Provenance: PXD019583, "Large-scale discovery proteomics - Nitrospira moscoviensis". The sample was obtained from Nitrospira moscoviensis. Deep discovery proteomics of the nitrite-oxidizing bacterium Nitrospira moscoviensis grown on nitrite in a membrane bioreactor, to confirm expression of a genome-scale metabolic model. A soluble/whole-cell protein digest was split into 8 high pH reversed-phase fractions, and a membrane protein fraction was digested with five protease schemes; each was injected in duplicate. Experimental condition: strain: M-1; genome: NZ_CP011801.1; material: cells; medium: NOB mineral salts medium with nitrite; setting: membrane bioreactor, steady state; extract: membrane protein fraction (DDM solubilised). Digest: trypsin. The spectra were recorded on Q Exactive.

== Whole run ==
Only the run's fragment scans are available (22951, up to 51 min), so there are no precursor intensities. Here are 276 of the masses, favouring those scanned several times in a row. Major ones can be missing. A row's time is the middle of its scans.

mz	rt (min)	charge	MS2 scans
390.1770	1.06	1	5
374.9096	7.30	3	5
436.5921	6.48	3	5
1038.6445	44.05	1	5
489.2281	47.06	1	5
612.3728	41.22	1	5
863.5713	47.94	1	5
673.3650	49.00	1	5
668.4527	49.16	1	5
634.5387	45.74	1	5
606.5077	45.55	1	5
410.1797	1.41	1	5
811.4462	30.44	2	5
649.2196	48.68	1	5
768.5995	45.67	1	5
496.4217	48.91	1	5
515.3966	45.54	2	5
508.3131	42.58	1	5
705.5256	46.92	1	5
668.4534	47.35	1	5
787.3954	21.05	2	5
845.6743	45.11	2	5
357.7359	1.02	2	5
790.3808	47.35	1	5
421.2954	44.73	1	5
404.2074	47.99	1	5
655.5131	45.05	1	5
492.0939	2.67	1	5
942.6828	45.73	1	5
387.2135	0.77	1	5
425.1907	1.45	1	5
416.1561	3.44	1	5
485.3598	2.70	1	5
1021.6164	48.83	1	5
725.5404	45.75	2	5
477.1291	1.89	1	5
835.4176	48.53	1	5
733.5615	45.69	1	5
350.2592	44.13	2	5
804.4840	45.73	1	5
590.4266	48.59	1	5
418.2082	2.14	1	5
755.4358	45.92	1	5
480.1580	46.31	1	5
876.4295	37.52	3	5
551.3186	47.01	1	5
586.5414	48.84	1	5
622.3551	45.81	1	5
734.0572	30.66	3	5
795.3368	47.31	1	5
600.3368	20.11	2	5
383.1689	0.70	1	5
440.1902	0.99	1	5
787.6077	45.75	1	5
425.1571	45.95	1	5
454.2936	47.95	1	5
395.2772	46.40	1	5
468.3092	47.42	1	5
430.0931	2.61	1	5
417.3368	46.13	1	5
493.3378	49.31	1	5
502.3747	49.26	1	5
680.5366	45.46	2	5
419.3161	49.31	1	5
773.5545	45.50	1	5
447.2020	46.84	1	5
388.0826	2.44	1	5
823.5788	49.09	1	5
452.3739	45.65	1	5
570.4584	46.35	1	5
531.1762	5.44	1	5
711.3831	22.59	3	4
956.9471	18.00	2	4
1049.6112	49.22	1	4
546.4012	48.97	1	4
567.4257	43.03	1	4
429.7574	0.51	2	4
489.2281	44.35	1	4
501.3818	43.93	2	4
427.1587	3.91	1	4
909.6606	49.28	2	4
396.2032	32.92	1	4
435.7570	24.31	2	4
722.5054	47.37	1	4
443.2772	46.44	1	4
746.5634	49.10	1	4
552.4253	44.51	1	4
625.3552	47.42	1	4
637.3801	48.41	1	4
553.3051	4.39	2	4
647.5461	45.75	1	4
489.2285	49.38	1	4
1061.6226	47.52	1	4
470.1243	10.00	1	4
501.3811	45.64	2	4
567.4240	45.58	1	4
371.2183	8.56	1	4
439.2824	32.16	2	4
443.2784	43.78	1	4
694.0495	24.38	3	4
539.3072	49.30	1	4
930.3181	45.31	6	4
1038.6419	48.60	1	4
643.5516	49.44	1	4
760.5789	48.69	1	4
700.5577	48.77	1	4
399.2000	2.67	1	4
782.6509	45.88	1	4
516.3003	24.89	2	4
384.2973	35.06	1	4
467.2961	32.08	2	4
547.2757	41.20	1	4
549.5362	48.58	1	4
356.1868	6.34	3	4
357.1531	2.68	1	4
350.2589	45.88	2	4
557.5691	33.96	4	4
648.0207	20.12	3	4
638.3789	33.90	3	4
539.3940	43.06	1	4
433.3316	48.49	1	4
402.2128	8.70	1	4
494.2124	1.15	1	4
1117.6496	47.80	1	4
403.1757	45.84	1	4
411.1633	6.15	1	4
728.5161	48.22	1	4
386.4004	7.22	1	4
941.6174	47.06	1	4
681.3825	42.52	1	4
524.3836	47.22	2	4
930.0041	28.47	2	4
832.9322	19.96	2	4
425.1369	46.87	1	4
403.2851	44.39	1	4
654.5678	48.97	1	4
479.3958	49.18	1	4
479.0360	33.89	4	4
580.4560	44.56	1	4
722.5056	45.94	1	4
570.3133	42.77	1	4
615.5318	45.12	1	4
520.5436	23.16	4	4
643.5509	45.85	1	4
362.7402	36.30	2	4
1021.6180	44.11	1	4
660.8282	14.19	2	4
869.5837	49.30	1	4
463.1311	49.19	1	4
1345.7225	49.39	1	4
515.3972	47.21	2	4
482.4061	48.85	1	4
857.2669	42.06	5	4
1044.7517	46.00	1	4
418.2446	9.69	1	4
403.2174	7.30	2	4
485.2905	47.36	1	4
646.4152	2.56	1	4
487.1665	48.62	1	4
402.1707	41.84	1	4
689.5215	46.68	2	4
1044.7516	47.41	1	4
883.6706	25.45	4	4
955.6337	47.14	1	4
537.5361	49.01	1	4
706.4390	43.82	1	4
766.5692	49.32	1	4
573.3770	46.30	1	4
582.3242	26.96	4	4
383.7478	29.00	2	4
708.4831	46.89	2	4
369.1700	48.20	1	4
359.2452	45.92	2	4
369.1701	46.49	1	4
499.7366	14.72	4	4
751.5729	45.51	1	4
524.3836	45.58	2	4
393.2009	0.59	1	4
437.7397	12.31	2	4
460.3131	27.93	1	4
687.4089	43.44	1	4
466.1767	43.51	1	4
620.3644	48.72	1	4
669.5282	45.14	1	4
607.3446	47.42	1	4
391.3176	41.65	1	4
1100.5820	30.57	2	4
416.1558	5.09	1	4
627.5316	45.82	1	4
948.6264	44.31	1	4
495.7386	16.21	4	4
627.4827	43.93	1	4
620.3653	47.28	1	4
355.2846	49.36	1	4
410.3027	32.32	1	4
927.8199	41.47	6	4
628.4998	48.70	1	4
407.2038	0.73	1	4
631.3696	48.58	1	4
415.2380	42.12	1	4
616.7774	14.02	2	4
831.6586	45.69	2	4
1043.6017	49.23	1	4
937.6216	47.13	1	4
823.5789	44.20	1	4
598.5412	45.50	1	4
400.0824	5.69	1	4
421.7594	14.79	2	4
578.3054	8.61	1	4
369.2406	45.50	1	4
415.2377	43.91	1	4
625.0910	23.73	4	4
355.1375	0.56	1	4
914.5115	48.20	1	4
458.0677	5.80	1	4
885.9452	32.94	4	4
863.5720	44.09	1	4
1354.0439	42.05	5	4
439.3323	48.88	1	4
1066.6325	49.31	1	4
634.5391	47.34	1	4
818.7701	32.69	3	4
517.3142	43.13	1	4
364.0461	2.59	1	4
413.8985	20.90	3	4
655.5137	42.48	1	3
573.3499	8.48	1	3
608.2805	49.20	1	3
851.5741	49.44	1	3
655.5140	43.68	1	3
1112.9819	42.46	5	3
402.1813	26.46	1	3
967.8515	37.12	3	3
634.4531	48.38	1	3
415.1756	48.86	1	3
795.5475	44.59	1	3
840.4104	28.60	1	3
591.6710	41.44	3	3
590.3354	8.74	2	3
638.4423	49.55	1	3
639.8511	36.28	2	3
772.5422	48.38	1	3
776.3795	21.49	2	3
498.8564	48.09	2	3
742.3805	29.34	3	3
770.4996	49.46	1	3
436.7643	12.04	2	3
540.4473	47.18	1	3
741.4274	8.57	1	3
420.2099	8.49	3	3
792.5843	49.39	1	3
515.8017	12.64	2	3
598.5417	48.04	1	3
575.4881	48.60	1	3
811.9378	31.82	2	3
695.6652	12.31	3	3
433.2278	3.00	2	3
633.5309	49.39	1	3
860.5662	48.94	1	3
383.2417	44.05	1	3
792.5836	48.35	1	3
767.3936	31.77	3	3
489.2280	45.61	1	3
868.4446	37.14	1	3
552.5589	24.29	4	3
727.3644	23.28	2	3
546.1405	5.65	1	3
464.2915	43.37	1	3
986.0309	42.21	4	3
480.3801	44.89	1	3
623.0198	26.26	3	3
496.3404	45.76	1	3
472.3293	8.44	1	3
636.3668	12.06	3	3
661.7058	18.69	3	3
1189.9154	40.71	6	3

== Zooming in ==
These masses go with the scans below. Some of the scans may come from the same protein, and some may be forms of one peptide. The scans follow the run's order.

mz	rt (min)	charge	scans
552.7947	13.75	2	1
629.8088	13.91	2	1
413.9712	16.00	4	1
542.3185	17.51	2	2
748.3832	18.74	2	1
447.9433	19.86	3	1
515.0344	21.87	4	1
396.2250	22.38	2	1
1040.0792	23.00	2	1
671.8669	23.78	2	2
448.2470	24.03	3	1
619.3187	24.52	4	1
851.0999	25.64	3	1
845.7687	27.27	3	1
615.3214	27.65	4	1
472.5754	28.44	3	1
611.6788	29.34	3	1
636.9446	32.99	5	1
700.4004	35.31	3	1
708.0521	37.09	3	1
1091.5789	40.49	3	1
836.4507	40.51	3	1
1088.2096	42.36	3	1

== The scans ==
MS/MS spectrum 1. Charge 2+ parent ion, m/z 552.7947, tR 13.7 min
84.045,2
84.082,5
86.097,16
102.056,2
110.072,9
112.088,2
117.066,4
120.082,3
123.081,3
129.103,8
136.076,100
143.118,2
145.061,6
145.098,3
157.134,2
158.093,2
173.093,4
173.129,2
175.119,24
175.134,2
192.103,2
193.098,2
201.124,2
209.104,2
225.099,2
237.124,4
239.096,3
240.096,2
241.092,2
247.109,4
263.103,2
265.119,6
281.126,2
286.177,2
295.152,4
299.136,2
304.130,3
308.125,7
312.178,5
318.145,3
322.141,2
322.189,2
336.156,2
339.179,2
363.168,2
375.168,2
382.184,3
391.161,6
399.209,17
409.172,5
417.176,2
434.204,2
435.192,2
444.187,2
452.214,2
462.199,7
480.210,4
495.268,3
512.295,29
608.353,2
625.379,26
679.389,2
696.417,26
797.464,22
Peptide candidates:
1) SGYTAIISHR (confident)
Peak labels: immonium L/I = 86.097; immonium H = 110.072; immonium R-NH3 = 112.088; a2+ = 117.066; immonium Y = 136.076; b2+ = 145.061; int TA-CO = 145.098; y1-NH3+ = 158.093; int TA = 173.093; int IS-CO = 173.129; y1+ = 175.119; int IS = 201.124; int SH = 225.099; int YT-CO = 237.124; int YT-H2O = 247.109; int YT = 265.119; int TAI = 286.177; y2-NH3+ = 295.152; int GYT-H2O = 304.130; b3+ = 308.125; y2+ = 312.178; int YTA-H2O = 318.145; int GYT = 322.141; int YTA = 336.156; y3-NH3+ = 382.184; b4-H2O+ = 391.161; y3+ = 399.209; b4+ = 409.172; a5+ = 452.214; b5-H2O+ = 462.199; b5+ = 480.210; y4-NH3+ = 495.268; y4+ = 512.295; y5-NH3+ = 608.353; y5+ = 625.379; y6-NH3+ = 679.389; y6+ = 696.417; y7+ = 797.464

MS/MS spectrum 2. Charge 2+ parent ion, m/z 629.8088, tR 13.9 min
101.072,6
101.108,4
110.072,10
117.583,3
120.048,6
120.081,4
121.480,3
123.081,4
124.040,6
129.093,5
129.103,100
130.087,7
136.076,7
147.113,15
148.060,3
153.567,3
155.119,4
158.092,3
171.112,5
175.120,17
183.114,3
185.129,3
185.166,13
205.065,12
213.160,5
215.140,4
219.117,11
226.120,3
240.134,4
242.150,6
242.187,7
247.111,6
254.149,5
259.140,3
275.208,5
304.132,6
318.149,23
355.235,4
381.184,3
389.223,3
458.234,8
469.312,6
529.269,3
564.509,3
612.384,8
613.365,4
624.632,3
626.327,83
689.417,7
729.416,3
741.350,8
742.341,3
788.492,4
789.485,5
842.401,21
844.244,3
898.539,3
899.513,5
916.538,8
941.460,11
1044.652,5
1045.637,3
Peptide candidates:
1) LGM(+15.99)VTDPAGPER (confident)
Peak labels: y1-NH3+ = 158.092; b2+ = 171.112; y1+ = 175.120; int PAG = 226.120; b3-CH4SO+ = 254.149; int GM(+15.99)V = 304.132; b3+ = 318.149; y4+ = 458.234; y5+ = 529.269; y6+ = 626.327; y7+ = 741.350; y8+ = 842.401; y9+ = 941.460
Apparently also in the isolation window: VLKQVSDVLKK/2 at m/z 628.90, with y1+ = 147.113; b2+ = 213.160; y2+ = 275.208; b4+ = 469.312; y6+ = 689.417; y7+ = 788.492; y8+ = 916.538

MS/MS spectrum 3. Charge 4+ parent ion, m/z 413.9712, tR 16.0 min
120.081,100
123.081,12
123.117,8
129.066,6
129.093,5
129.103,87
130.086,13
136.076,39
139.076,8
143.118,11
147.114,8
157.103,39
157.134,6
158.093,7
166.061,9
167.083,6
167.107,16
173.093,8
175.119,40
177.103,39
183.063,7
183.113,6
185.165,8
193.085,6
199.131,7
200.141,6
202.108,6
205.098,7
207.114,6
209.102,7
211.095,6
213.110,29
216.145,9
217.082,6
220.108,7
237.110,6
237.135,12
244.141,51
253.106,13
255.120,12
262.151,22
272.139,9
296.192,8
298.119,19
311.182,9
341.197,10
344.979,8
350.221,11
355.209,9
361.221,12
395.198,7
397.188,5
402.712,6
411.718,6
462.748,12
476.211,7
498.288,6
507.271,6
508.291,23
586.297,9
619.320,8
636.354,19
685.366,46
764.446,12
Peptide candidates:
1) RSPPSEAYKQFVSR isolated at M+1 (confident)
Peak labels: immonium F = 120.081; immonium Y = 136.076; y1-NH3+ = 158.093; y1+ = 175.119; a2+ = 216.145; b2+ = 244.141; y2+ = 262.151; b3+ = 341.197; y3+ = 361.221; b5-H2O+ = 507.271; y4+ = 508.291; y5-NH3+ = 619.320; y5+ = 636.354; y6+ = 764.446

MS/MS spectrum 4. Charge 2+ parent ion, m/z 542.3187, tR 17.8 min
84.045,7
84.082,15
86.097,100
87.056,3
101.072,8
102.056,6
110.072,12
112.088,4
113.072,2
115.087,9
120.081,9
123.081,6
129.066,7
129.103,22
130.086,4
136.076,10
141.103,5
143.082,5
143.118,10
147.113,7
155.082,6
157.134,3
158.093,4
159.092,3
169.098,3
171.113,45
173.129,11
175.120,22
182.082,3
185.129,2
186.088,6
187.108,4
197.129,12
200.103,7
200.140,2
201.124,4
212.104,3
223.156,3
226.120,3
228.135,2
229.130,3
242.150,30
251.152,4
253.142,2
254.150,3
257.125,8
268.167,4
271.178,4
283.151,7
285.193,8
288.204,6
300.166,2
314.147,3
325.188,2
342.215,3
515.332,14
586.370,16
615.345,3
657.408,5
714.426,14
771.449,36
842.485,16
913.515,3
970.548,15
Peptide candidates:
1) IGAAGGAAGGLLR (confident)
Peak labels: immonium L/I = 86.097; int GA-CO = 101.072; immonium R-NH3 = 112.088; int AA-CO = 115.087; int GA = 129.066; int AA = 143.082; a2+ = 143.118; y1-NH3+ = 158.093; b2+ = 171.113; y1+ = 175.120; int AGG = 186.088; int GAA = 200.103; int GGL = 228.135; b3+ = 242.150; int GAAG = 257.125; y2-NH3+ = 271.178; y2+ = 288.204; y5+ = 515.332; y6+ = 586.370; y7+ = 657.408; y8+ = 714.426; y9+ = 771.449; y10+ = 842.485; y11+ = 913.515; y12+ = 970.548

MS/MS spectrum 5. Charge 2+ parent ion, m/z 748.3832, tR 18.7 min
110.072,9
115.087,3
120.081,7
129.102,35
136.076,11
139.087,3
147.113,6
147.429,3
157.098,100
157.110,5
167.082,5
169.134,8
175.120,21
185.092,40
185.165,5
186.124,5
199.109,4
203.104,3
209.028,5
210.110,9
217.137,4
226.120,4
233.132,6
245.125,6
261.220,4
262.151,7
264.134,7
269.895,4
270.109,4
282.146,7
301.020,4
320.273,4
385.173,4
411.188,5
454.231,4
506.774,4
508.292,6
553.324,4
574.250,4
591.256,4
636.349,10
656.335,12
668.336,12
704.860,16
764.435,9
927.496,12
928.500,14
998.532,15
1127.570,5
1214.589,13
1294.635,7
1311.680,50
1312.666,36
Peptide candidates:
1) SPPSEAYKQFVSR (confident)
Peak labels: immonium F = 120.081; immonium Y = 136.076; a2+ = 157.098; y1-H2O+ = 157.110; b2-H2O+ = 167.082; y1+ = 175.120; b2+ = 185.092; y2-NH3+ = 245.125; y2+ = 262.151; b3-H2O+ = 264.134; b3+ = 282.146; int PSEA = 385.173; int PPSE = 411.188; y4+ = 508.292; y5+ = 636.349; y11++ = 656.335; y12++ = 704.860; y6+ = 764.435; y7+ = 927.496; y8+ = 998.532; y9+ = 1127.570; y11-NH3+ = 1294.635; y11+ = 1311.680

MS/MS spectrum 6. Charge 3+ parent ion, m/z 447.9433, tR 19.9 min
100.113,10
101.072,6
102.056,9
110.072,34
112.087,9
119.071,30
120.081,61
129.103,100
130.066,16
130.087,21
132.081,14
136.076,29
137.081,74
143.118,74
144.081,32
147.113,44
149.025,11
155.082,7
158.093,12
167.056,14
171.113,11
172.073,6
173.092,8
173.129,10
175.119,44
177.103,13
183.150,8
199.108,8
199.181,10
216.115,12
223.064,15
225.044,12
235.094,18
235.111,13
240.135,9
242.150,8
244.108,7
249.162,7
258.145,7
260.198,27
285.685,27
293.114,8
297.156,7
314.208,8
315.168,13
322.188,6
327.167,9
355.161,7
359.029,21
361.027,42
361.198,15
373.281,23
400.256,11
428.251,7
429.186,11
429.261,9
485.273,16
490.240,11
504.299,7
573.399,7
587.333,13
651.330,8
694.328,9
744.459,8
Peptide candidates:
1) GIKEGIGNSILIK (confident)
Peak labels: immonium E = 102.056; y1-H2O+ = 129.103; y1-NH3+ = 130.087; a2+ = 143.118; y1+ = 147.113; b2+ = 171.113; y2+ = 260.198; int KEG-H2O = 297.156; int SIL = 314.208; int KEG = 315.168; y3+ = 373.281; a4+ = 400.256; b4+ = 428.251; b5+ = 485.273; y5+ = 573.399; y7+ = 744.459

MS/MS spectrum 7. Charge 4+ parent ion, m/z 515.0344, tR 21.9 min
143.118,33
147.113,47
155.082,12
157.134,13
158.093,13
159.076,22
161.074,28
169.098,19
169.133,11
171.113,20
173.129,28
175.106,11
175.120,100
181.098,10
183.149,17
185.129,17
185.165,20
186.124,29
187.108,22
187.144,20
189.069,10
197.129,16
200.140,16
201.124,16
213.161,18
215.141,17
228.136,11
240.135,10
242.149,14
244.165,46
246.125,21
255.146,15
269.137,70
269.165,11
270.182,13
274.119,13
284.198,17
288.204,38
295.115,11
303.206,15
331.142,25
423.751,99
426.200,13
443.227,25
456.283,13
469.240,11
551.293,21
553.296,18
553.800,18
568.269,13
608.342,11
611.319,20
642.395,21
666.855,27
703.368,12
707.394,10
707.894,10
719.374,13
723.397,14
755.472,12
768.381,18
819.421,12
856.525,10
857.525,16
Peptide candidates:
1) GMDVKLPTSASNTIKPEIR (fairly confident)
Peak labels: y1-NH3+ = 158.093; a2+ = 161.074; y1+ = 175.120; b2+ = 189.069; y2+ = 288.204; y11++ = 608.342; y5+ = 642.395; y13++ = 707.394; y13++ M+1 = 707.894; b7-H2O+ = 723.397; y6+ = 755.472; y7+ = 856.525

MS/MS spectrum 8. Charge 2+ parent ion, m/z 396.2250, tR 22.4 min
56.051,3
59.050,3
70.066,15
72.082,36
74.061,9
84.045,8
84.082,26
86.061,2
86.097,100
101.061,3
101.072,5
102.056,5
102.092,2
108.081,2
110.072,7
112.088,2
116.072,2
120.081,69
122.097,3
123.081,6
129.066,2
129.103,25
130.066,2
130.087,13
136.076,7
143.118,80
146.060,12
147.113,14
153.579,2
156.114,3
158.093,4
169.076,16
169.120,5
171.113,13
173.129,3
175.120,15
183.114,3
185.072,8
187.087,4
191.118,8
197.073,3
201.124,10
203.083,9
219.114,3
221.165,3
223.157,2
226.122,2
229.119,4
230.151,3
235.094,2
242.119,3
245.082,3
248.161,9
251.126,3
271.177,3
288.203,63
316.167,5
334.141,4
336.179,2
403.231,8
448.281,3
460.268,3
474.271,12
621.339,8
Peptide candidates:
1) GLFADIR (confident)
Peak labels: immonium L/I = 86.097; immonium R-NH3 = 112.088; immonium F = 120.081; a2+ = 143.118; y1-NH3+ = 158.093; b2+ = 171.113; y1+ = 175.120; int FA-CO = 191.118; int DI-CO = 201.124; int FA = 219.114; int DI = 229.119; y2-NH3+ = 271.177; y2+ = 288.203; int FAD = 334.141; y3+ = 403.231; y4+ = 474.271; y5+ = 621.339

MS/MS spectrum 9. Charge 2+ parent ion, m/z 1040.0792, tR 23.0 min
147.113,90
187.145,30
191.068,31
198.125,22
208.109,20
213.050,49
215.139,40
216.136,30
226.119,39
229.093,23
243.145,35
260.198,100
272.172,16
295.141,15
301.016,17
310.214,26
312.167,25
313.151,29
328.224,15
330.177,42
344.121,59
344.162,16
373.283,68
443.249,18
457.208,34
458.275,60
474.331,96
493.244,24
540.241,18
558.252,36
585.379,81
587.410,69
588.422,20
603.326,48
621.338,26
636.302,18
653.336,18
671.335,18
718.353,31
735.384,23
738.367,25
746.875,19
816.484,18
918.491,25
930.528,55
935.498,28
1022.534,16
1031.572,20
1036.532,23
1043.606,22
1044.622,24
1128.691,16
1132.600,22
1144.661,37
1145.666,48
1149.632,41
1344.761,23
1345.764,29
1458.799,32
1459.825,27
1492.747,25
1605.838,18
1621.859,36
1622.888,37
Peptide candidates: unidentified

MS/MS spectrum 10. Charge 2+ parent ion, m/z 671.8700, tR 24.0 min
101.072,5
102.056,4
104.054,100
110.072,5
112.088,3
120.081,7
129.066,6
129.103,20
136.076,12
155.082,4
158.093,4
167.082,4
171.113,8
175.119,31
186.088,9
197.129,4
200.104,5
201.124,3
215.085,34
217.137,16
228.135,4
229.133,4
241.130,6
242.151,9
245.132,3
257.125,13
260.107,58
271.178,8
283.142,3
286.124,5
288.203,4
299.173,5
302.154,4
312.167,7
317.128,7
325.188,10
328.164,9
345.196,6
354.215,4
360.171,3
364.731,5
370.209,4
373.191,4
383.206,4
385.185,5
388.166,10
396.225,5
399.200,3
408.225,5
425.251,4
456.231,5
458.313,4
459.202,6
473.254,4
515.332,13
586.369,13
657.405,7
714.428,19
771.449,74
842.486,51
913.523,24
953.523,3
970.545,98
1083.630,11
Relative to scan 4, the neutral mass is about 259.10 Da heavier. Shared peaks include scan 4's y5+, y6+, y7+, y8+, y9+, y10+, y11+ and y12+.
Peptide candidates:
1) GAMIGAAGGAAGGLLR (confident)
Peak labels: a2+ = 101.072; immonium M = 104.054; immonium R-NH3 = 112.088; b2+ = 129.066; y1-NH3+ = 158.093; int IG = 171.113; y1+ = 175.119; int AGG = 186.088; int GAA = 200.104; int MI-CO = 217.137; int GGL = 228.135; int IGA = 242.151; int MI = 245.132; int GAAG = 257.125; b3+ = 260.107; y2-NH3+ = 271.178; y2+ = 288.203; int AGGL = 299.173; int MIG = 302.154; a4+ = 345.196; b4+ = 373.191; y4+ = 458.313; y5+ = 515.332; y6+ = 586.369; y7+ = 657.405; y8+ = 714.428; y9+ = 771.449; y10+ = 842.486; y11+ = 913.523; y12-NH3+ = 953.523; y12+ = 970.545; y13+ = 1083.630

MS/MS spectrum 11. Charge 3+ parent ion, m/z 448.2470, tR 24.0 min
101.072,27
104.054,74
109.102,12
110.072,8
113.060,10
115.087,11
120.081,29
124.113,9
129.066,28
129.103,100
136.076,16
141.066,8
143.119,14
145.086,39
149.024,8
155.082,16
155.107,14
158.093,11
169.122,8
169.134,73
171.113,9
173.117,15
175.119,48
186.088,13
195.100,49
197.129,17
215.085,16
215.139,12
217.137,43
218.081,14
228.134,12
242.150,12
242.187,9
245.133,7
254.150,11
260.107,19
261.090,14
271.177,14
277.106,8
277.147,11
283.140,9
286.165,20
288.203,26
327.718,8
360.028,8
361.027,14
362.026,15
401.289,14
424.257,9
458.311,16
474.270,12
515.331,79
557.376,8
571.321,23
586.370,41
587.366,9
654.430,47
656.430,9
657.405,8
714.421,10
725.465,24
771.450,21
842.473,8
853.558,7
The same neutral mass as scan 10, in a different charge state and at about the same time. Shared peaks include scan 10's y1+, y2+, y4+, y5+, y6+, y7+, y8+ and y9+.
Peptide candidates:
1) GAMIGAAGGAAGGLLR (confident)
Peak labels: a2+ = 101.072; immonium M = 104.054; b2+ = 129.066; y1-NH3+ = 158.093; y1+ = 175.119; int AGG = 186.088; int GGL = 228.134; int IGA = 242.150; b3+ = 260.107; y2-NH3+ = 271.177; y2+ = 288.203; y3+ = 401.289; y4+ = 458.311; y5+ = 515.331; y6+ = 586.370; y7+ = 657.405; y8+ = 714.421; y9+ = 771.450

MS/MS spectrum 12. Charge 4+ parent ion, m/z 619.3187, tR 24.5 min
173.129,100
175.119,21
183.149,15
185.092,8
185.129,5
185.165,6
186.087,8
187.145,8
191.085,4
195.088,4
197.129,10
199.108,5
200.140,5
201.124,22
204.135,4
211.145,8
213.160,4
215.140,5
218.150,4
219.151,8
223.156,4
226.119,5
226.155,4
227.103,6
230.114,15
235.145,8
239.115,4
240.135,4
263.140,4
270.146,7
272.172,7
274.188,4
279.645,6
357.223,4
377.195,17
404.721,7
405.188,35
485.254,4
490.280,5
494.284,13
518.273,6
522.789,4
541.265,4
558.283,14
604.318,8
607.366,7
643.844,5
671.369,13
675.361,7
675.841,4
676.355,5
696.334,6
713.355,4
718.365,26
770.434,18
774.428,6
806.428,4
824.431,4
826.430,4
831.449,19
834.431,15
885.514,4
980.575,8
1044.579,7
Peptide candidates:
1) SLSAALDTHGKDFSPIYIHM(+15.99)VR (fairly confident)
Peak labels: a2+ = 173.129; y1+ = 175.119; b2+ = 201.124; int SAA = 230.114; b3-H2O+ = 270.146; y2+ = 274.188; y4++ = 279.645; y3-CH4SO+ = 357.223; y4-CH4SO+ = 494.284; y8++ = 522.789; y4+ = 558.283; y5-CH4SO+ = 607.366; y5+ = 671.369; y6-CH4SO+ = 770.434; y6+ = 834.431; y8-CH4SO+ = 980.575; y8+ = 1044.579

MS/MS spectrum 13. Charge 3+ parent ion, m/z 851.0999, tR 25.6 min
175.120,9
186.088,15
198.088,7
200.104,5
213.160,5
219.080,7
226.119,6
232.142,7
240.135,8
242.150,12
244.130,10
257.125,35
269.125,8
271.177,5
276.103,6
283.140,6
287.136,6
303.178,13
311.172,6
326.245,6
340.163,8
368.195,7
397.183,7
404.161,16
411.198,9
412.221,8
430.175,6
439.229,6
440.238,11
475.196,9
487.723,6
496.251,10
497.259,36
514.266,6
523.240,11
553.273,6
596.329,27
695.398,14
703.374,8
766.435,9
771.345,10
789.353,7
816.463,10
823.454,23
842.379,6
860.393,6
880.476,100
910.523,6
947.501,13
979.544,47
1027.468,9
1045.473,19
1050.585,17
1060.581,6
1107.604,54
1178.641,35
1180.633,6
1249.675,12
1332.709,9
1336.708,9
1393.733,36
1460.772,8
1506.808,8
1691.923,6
Peptide candidates:
1) AGQM(+15.99)AGGTVAGGAIGSAAGAVGGAVVGHAGR (confident)
Peak labels: y1+ = 175.120; int GQ = 186.088; int AAG = 200.104; int M(+15.99)A = 219.080; y2+ = 232.142; int GAI = 242.150; b3+ = 257.125; int QM(+15.99) = 276.103; int AGGT = 287.136; y3+ = 303.178; b4-CH4SO+ = 340.163; b4+ = 404.161; b5-CH4SO+ = 411.198; y4+ = 440.238; b5+ = 475.196; y5+ = 497.259; y6+ = 596.329; y7+ = 695.398; y8+ = 766.435; b9-H2O+ = 771.345; b9+ = 789.353; y9+ = 823.454; b10-H2O+ = 842.379; b10+ = 860.393; y10+ = 880.476; y11+ = 979.544; b13-H2O+ = 1027.468; b13+ = 1045.473; y12+ = 1050.585; y13+ = 1107.604; y14+ = 1178.641; y15+ = 1249.675; y16+ = 1336.708; y17+ = 1393.733; y18+ = 1506.808

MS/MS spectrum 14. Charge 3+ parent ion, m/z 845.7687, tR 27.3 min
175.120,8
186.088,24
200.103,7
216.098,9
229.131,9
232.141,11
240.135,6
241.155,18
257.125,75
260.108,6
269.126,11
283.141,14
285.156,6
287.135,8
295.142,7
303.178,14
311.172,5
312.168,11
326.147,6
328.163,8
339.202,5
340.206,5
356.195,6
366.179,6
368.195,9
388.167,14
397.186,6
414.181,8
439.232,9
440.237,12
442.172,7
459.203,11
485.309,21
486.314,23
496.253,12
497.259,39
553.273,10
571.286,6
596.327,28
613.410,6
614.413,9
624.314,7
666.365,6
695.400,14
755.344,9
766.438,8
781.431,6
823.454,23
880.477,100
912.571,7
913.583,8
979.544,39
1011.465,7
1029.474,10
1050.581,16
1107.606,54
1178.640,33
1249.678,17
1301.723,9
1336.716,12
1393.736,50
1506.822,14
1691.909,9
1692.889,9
Against scan 13, the neutral mass is about 15.99 Da lighter. Shared peaks include scan 13's y11+, y12+, y13+, y14+, y15+, y16+, y17+ and y18+. Moved by the same mass: scan 13's b4+ to 388.167, b5+ to 459.203, b13+ to 1029.474.
Peptide candidates:
1) AGQMAGGTVAGGAIGSAAGAVGGAVVGHAGR (confident)
Peak labels: y1+ = 175.120; int GQ = 186.088; int AAG = 200.103; int GGT = 216.098; a3+ = 229.131; y2+ = 232.141; b3+ = 257.125; int QM = 260.108; int VAGG = 285.156; int AGGT = 287.135; y3+ = 303.178; b4+ = 388.167; y4+ = 440.237; b5-NH3+ = 442.172; b5+ = 459.203; y5+ = 497.259; y6+ = 596.327; y7+ = 695.400; b9-H2O+ = 755.344; y8+ = 766.438; y9+ = 823.454; y10+ = 880.477; y11+ = 979.544; b13-H2O+ = 1011.465; b13+ = 1029.474; y12+ = 1050.581; y13+ = 1107.606; y14+ = 1178.640; y15+ = 1249.678; y16+ = 1336.716; y17+ = 1393.736; y18+ = 1506.822; y21+ = 1691.909

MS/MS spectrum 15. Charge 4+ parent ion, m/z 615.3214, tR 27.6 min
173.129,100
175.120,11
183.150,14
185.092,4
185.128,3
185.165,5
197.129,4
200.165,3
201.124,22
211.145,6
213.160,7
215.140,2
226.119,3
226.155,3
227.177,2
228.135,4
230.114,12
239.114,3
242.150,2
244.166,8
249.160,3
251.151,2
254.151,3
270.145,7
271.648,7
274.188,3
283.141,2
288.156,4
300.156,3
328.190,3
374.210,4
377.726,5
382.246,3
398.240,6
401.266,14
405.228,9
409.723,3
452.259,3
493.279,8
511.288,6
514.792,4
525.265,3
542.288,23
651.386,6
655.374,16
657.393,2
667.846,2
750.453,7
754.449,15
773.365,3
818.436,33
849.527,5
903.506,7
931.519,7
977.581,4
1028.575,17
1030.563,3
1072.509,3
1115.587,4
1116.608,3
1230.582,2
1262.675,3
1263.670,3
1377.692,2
Compared with scan 12, this peptide measures about 15.99 Da lighter. Recurring here: scan 12's b2+, y1+ and y2+. Moved by the same mass, divided by the ion's charge: scan 12's y4+ to 542.288, y4++ to 271.648, y5+ to 655.374, y6+ to 818.436, y8+ to 1028.575.
Peptide candidates:
1) SLSAALDTHGKDFSPIYIHMVR (confident)
Peak labels: a2+ = 173.129; y1+ = 175.120; int PI-CO = 183.150; int SP = 185.092; int AL = 185.128; b2+ = 201.124; int PI = 211.145; int SAA = 230.114; int TH = 239.114; int IH = 251.151; b3-H2O+ = 270.145; y4++ = 271.648; y2+ = 274.188; b3+ = 288.156; int ALD = 300.156; y5++ = 328.190; int PIY = 374.210; y3+ = 405.228; y6++ = 409.723; y8++ = 514.792; y4-NH3+ = 525.265; y4+ = 542.288; y5+ = 655.374; y6+ = 818.436; y7+ = 931.519; y8+ = 1028.575; y10+ = 1262.675; y10+ M+1 = 1263.670; y11+ = 1377.692

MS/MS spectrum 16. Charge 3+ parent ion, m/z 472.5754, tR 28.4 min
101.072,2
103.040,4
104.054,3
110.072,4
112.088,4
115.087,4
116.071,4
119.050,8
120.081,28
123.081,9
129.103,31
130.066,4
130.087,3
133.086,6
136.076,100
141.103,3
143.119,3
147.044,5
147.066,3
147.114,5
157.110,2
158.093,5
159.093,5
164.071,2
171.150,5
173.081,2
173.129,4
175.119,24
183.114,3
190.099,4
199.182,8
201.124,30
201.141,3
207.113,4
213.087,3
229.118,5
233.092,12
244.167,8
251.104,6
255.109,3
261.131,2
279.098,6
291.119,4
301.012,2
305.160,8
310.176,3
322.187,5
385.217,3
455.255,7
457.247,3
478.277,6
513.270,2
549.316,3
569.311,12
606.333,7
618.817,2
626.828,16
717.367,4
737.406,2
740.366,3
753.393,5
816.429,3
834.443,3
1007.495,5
Peptide candidates:
1) YDLDRFGAGVFR (confident)
Peak labels: immonium R-NH3 = 112.088; immonium F = 120.081; immonium Y = 136.076; y1-H2O+ = 157.110; y1-NH3+ = 158.093; y1+ = 175.119; int DL-CO = 201.124; int DL = 229.118; a2+ = 251.104; b2+ = 279.098; y2-NH3+ = 305.160; y2+ = 322.187; int LDR = 385.217; y8++ = 455.255; y4+ = 478.277; y5+ = 549.316; y10++ = 569.311; y6+ = 606.333; y11++ = 626.828; y7+ = 753.393; y9-NH3+ = 1007.495

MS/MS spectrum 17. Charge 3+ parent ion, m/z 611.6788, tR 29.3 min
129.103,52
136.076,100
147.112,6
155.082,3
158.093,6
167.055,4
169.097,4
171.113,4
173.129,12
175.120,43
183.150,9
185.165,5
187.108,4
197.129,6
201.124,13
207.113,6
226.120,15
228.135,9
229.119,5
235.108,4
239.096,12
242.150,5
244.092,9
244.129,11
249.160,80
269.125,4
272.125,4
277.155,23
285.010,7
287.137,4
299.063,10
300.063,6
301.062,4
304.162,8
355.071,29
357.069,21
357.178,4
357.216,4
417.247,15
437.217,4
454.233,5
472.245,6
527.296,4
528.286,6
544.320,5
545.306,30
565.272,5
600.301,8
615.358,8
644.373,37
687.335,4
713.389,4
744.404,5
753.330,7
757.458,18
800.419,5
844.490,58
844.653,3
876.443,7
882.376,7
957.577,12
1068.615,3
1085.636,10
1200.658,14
Peptide candidates:
1) LYLDKDQISLVQLER (confident)
Peak labels: immonium Y = 136.076; y1-NH3+ = 158.093; int IS-CO = 173.129; y1+ = 175.120; int IS = 201.124; int VQ = 228.135; int LD = 229.119; int QI = 242.150; int DQ = 244.092; int DK = 244.129; a2+ = 249.160; b2+ = 277.155; y2-NH3+ = 287.137; y2+ = 304.162; int DQI = 357.178; int LDK = 357.216; y3+ = 417.247; int LDKD = 472.245; y4-H2O+ = 527.296; y4+ = 545.306; b5-H2O+ = 615.358; y5+ = 644.373; y12-H2O++ = 713.389; y6+ = 757.458; y7+ = 844.490; b7+ = 876.443; y8+ = 957.577; y9-NH3+ = 1068.615; y9+ = 1085.636; y10+ = 1200.658

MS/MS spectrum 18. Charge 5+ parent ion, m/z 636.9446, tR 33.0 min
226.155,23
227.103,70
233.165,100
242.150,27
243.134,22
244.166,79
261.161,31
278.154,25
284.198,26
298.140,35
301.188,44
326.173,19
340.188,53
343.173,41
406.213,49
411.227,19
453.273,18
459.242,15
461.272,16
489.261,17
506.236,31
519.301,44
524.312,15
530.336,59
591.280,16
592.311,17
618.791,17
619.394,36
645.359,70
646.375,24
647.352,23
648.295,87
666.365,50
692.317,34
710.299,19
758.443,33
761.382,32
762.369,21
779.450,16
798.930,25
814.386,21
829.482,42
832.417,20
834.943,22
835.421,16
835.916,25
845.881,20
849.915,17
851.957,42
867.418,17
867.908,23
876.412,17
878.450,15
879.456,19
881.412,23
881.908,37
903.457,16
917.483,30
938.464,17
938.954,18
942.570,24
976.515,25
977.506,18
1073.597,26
Peptide candidates:
1) VIAPELLGKEAFDQAAVDHTMIALDGTKPK isolated at M+2 (fairly confident)
Peak labels: y2-H2O+ = 226.155; int AAV = 242.150; y2+ = 244.166; b3+ = 284.198; int APE = 298.140; int PEL = 340.188; int IAPE = 411.227; int PELL = 453.273; y5+ = 530.336; y6+ = 645.359; y12-H2O++ = 647.352; y7+ = 758.443; y15++ = 798.930; y8+ = 829.482; y9+ = 942.570; y10+ = 1073.597

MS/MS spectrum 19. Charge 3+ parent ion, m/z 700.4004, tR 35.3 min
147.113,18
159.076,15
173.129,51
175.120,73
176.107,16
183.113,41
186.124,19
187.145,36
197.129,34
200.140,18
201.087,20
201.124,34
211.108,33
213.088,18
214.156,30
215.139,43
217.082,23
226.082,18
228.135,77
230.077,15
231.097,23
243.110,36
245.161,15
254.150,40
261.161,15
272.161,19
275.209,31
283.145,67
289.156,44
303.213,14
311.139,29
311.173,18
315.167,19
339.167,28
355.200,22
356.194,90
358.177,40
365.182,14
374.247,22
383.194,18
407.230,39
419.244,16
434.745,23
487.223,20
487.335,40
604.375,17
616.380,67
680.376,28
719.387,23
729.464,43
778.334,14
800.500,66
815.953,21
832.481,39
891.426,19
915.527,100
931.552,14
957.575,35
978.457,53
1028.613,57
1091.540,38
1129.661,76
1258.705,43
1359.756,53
Peptide candidates:
1) LNQIGTLTETLDAIELAKR (confident)
Peak labels: int GT = 159.076; y1+ = 175.120; int TL-CO = 187.145; int TL-H2O = 197.129; a2+ = 200.140; b2-NH3+ = 211.108; int TE-H2O = 213.088; int TL = 215.139; b2+ = 228.135; int TE = 231.097; int NQ = 243.110; int IGT-H2O = 254.150; int IGT = 272.161; y2+ = 303.213; b3-NH3+ = 339.167; b3+ = 356.194; y4+ = 487.335; y5+ = 616.380; y12++ = 680.376; y6+ = 729.464; y7+ = 800.500; y15++ = 815.953; y8+ = 915.527; y9+ = 1028.613; y10+ = 1129.661; y11+ = 1258.705; y12+ = 1359.756
Apparently also in the isolation window: FYLSLEDDLMR/2 at m/z 701.34, with b2+ = 311.139; y3+ = 419.244; y7+ = 891.426; y8+ = 978.457; y9+ = 1091.540

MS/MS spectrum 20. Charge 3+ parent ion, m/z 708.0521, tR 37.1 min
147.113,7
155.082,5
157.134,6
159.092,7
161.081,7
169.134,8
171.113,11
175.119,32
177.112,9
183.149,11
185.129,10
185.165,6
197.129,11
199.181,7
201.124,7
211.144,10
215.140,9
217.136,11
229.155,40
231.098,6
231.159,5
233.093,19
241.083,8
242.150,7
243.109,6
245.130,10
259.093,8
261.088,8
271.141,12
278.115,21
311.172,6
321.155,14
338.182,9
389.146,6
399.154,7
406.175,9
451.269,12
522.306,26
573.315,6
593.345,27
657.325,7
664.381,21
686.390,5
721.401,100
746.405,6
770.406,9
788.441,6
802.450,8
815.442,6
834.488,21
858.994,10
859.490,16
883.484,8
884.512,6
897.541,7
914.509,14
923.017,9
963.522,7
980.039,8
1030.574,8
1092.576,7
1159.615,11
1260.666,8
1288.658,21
Peptide candidates:
1) YNQLLRIEEELGAAAIYR (confident)
Peak labels: int AI-CO = 157.134; y2-NH3++ = 161.081; int LG = 171.113; y1+ = 175.119; int AI = 185.129; int EE-CO = 231.098; int EE-H2O = 241.083; int QL = 242.150; int NQ = 243.109; int EE = 259.093; b2-NH3+ = 261.088; int GAAA = 271.141; b2+ = 278.115; y2-NH3+ = 321.155; y2+ = 338.182; b3-NH3+ = 389.146; b3+ = 406.175; y3+ = 451.269; y4+ = 522.306; y5+ = 593.345; y6+ = 664.381; y7+ = 721.401; b6+ = 788.441; y14++ = 802.450; y8+ = 834.488; y15++ = 858.994; y15++ M+1 = 859.490; b7-NH3+ = 884.512; y16-NH3++ = 914.509; y16++ = 923.017; y9+ = 963.522; y17++ = 980.039; b8+ = 1030.574; y10+ = 1092.576; b9+ = 1159.615; a10+ = 1260.666; b10+ = 1288.658

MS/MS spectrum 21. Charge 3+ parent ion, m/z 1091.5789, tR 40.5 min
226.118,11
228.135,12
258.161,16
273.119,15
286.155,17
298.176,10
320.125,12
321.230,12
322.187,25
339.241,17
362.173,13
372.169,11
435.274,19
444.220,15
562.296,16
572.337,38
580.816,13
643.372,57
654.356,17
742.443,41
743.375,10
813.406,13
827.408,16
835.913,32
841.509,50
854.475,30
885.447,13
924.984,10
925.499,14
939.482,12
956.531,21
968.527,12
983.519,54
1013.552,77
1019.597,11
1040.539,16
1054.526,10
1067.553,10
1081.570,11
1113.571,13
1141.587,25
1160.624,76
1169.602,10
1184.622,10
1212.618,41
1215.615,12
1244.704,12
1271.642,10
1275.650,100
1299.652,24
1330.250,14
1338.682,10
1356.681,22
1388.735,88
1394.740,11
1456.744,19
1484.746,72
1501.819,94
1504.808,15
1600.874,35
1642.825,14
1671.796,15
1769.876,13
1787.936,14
Peptide candidates:
1) TGERPLSIEGTASGQWVLLDFGDVVAHIFR isolated at M+2 (confident)
Peak labels: int WV-CO = 258.161; int SGQ = 273.119; int WV = 286.155; int PLS = 298.176; int DFG = 320.125; y2+ = 322.187; int GQW = 372.169; y3+ = 435.274; b4+ = 444.220; b11-H2O++ = 562.296; y4+ = 572.337; y10++ = 580.816; y5+ = 643.372; b6+ = 654.356; y6+ = 742.443; b16-NH3++ = 827.408; b16++ = 835.913; y7+ = 841.509; b8+ = 854.475; b17++ = 885.447; y8+ = 956.531; b9+ = 983.519; y9+ = 1013.552; b10+ = 1040.539; b11+ = 1141.587; y10+ = 1160.624; a12+ = 1184.622; b12+ = 1212.618; b23++ = 1215.615; y11+ = 1275.650; b13+ = 1299.652; b14-H2O+ = 1338.682; b14+ = 1356.681; y12+ = 1388.735; a15+ = 1456.744; b15+ = 1484.746; y13+ = 1501.819; y14+ = 1600.874; b17+ = 1769.876

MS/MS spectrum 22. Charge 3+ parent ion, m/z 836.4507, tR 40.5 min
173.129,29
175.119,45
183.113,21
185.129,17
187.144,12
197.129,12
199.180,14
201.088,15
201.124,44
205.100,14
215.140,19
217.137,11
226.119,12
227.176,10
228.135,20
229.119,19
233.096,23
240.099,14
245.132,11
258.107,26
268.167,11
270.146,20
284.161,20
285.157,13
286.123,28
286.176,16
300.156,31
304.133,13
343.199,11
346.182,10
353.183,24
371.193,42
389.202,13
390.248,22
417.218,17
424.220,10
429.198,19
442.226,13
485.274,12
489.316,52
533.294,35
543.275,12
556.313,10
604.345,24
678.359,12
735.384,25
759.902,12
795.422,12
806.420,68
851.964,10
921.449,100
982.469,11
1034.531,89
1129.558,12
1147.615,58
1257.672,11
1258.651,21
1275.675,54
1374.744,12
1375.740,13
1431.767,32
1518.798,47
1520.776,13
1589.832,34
Peptide candidates:
1) LSSTLATMLASGVQLLDAMDVSKR (confident)
Peak labels: a2+ = 173.129; y1+ = 175.119; b2-H2O+ = 183.113; int LA = 185.129; int TL-CO = 187.144; int TL-H2O = 197.129; int LL-CO = 199.180; b2+ = 201.124; int TM-CO = 205.100; int TL = 215.140; int ML-CO = 217.137; int LL = 227.176; int VQ = 228.135; int LD = 229.119; int TM = 233.096; int ML = 245.132; int TLA-H2O = 268.167; b3-H2O+ = 270.146; int GVQ = 285.157; int ATM-H2O = 286.123; int TLA = 286.176; int LDA = 300.156; int ATM = 304.133; int TML = 346.182; b4-H2O+ = 371.193; b4+ = 389.202; y3+ = 390.248; int LATM = 417.218; y4+ = 489.316; y5+ = 604.345; y6+ = 735.384; y14++ = 759.902; y15++ = 795.422; y7+ = 806.420; y16++ = 851.964; y8+ = 921.449; y9+ = 1034.531; y10+ = 1147.615; y11-H2O+ = 1257.672; y11-NH3+ = 1258.651; y11+ = 1275.675; y12+ = 1374.744; y12+ M+1 = 1375.740; y13+ = 1431.767; y14+ = 1518.798; y15+ = 1589.832

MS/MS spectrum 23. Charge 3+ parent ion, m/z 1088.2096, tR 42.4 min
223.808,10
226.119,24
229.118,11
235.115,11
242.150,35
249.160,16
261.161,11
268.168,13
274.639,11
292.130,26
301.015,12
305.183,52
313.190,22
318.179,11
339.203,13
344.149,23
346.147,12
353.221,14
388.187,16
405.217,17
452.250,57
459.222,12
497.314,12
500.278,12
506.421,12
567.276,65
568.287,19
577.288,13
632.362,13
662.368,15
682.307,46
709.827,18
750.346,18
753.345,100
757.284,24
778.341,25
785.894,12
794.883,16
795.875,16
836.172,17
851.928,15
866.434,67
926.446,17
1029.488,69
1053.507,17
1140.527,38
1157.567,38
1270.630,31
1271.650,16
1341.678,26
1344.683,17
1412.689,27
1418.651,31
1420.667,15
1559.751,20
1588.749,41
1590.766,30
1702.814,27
Peptide candidates:
1) MAYQFHPSILDDLGLFAALQYLADDFSAK isolated at M+2 (confident)
Peak labels: int LD = 229.118; int LQ = 242.150; int LF = 261.161; int YQ = 292.130; y3+ = 305.183; int ALQ = 313.190; int LDD = 344.149; int LQY = 405.217; y4+ = 452.250; y5+ = 567.276; y6+ = 682.307; b12++ = 709.827; a6+ = 750.346; y7+ = 753.345; b6+ = 778.341; b14++ = 794.883; y8+ = 866.434; y9+ = 1029.488; y10-NH3+ = 1140.527; y10+ = 1157.567; y11+ = 1270.630; y12+ = 1341.678; y13+ = 1412.689; b12+ = 1418.651; y14+ = 1559.751; b14+ = 1588.749

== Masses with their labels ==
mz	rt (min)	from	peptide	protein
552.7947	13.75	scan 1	SGYTAIISHR	eno
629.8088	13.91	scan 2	LGM(+15.99)VTDPAGPER	exbD
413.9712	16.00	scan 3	RSPPSEAYKQFVSR isolated at M+1	Glycine-zipper-containing OmpA-like membrane domain-containing protein (A0A0K2GD29)
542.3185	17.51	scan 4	IGAAGGAAGGLLR	Glycine-zipper-containing OmpA-like membrane domain-containing protein (A0A0K2GD29)
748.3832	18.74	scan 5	SPPSEAYKQFVSR	Glycine-zipper-containing OmpA-like membrane domain-containing protein (A0A0K2GD29)
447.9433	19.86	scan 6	GIKEGIGNSILIK	eno
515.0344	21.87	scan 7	GMDVKLPTSASNTIKPEIR	exbD
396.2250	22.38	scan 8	GLFADIR	gspF
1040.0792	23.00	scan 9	unlabelled	-
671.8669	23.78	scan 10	GAMIGAAGGAAGGLLR	Glycine-zipper-containing OmpA-like membrane domain-containing protein (A0A0K2GD29)
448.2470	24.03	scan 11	GAMIGAAGGAAGGLLR	Glycine-zipper-containing OmpA-like membrane domain-containing protein (A0A0K2GD29)
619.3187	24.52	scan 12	SLSAALDTHGKDFSPIYIHM(+15.99)VR	gspF
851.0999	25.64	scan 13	AGQM(+15.99)AGGTVAGGAIGSAAGAVGGAVVGHAGR	Glycine-zipper-containing OmpA-like membrane domain-containing protein (A0A0K2GD29)
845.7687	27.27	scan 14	AGQMAGGTVAGGAIGSAAGAVGGAVVGHAGR	Glycine-zipper-containing OmpA-like membrane domain-containing protein (A0A0K2GD29)
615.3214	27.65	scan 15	SLSAALDTHGKDFSPIYIHMVR	gspF
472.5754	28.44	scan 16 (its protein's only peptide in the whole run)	YDLDRFGAGVFR	nuoB (rests on one peptide)
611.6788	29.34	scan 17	LYLDKDQISLVQLER	exbD
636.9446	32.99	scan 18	VIAPELLGKEAFDQAAVDHTMIALDGTKPK isolated at M+2	eno
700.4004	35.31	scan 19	LNQIGTLTETLDAIELAKR	eno
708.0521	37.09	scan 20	YNQLLRIEEELGAAAIYR	eno
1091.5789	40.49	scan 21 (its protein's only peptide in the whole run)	TGERPLSIEGTASGQWVLLDFGDVVAHIFR isolated at M+2	rsfS (rests on one peptide)
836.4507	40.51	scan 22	LSSTLATMLASGVQLLDAMDVSKR	gspF
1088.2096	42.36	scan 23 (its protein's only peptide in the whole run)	MAYQFHPSILDDLGLFAALQYLADDFSAK isolated at M+2	Oxygen sensor histidine kinase NreB (A0A0K2GHM4) (rests on one peptide)

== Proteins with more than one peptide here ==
- Scans 1, 6, 18, 19 and 20: 5 peptides of Enolase (eno, A0A0K2GFS9). These scans cover residues 74-103, 326-367 and 402-419 of its 428 residues.
- Scans 2, 7 and 17: 3 peptides of Biopolymer transport protein ExbD (exbD, A0A0K2GGM3). These scans cover residues 40-58, 69-83 and 125-136 of its 147 residues.
- Scans 3, 4, 5, 10, 11, 13 and 14: 5 peptides of Glycine-zipper-containing OmpA-like membrane domain-containing protein (NITMOv2_2440, A0A0K2GD29). These scans cover residues 77-123 and 128-141 of its 154 residues.
- Scans 8, 12, 15 and 22: 3 peptides of General secretion pathway protein F (gspF, A0A0K2GC48). These scans cover residues 108-114, 122-143 and 279-302 of its 410 residues.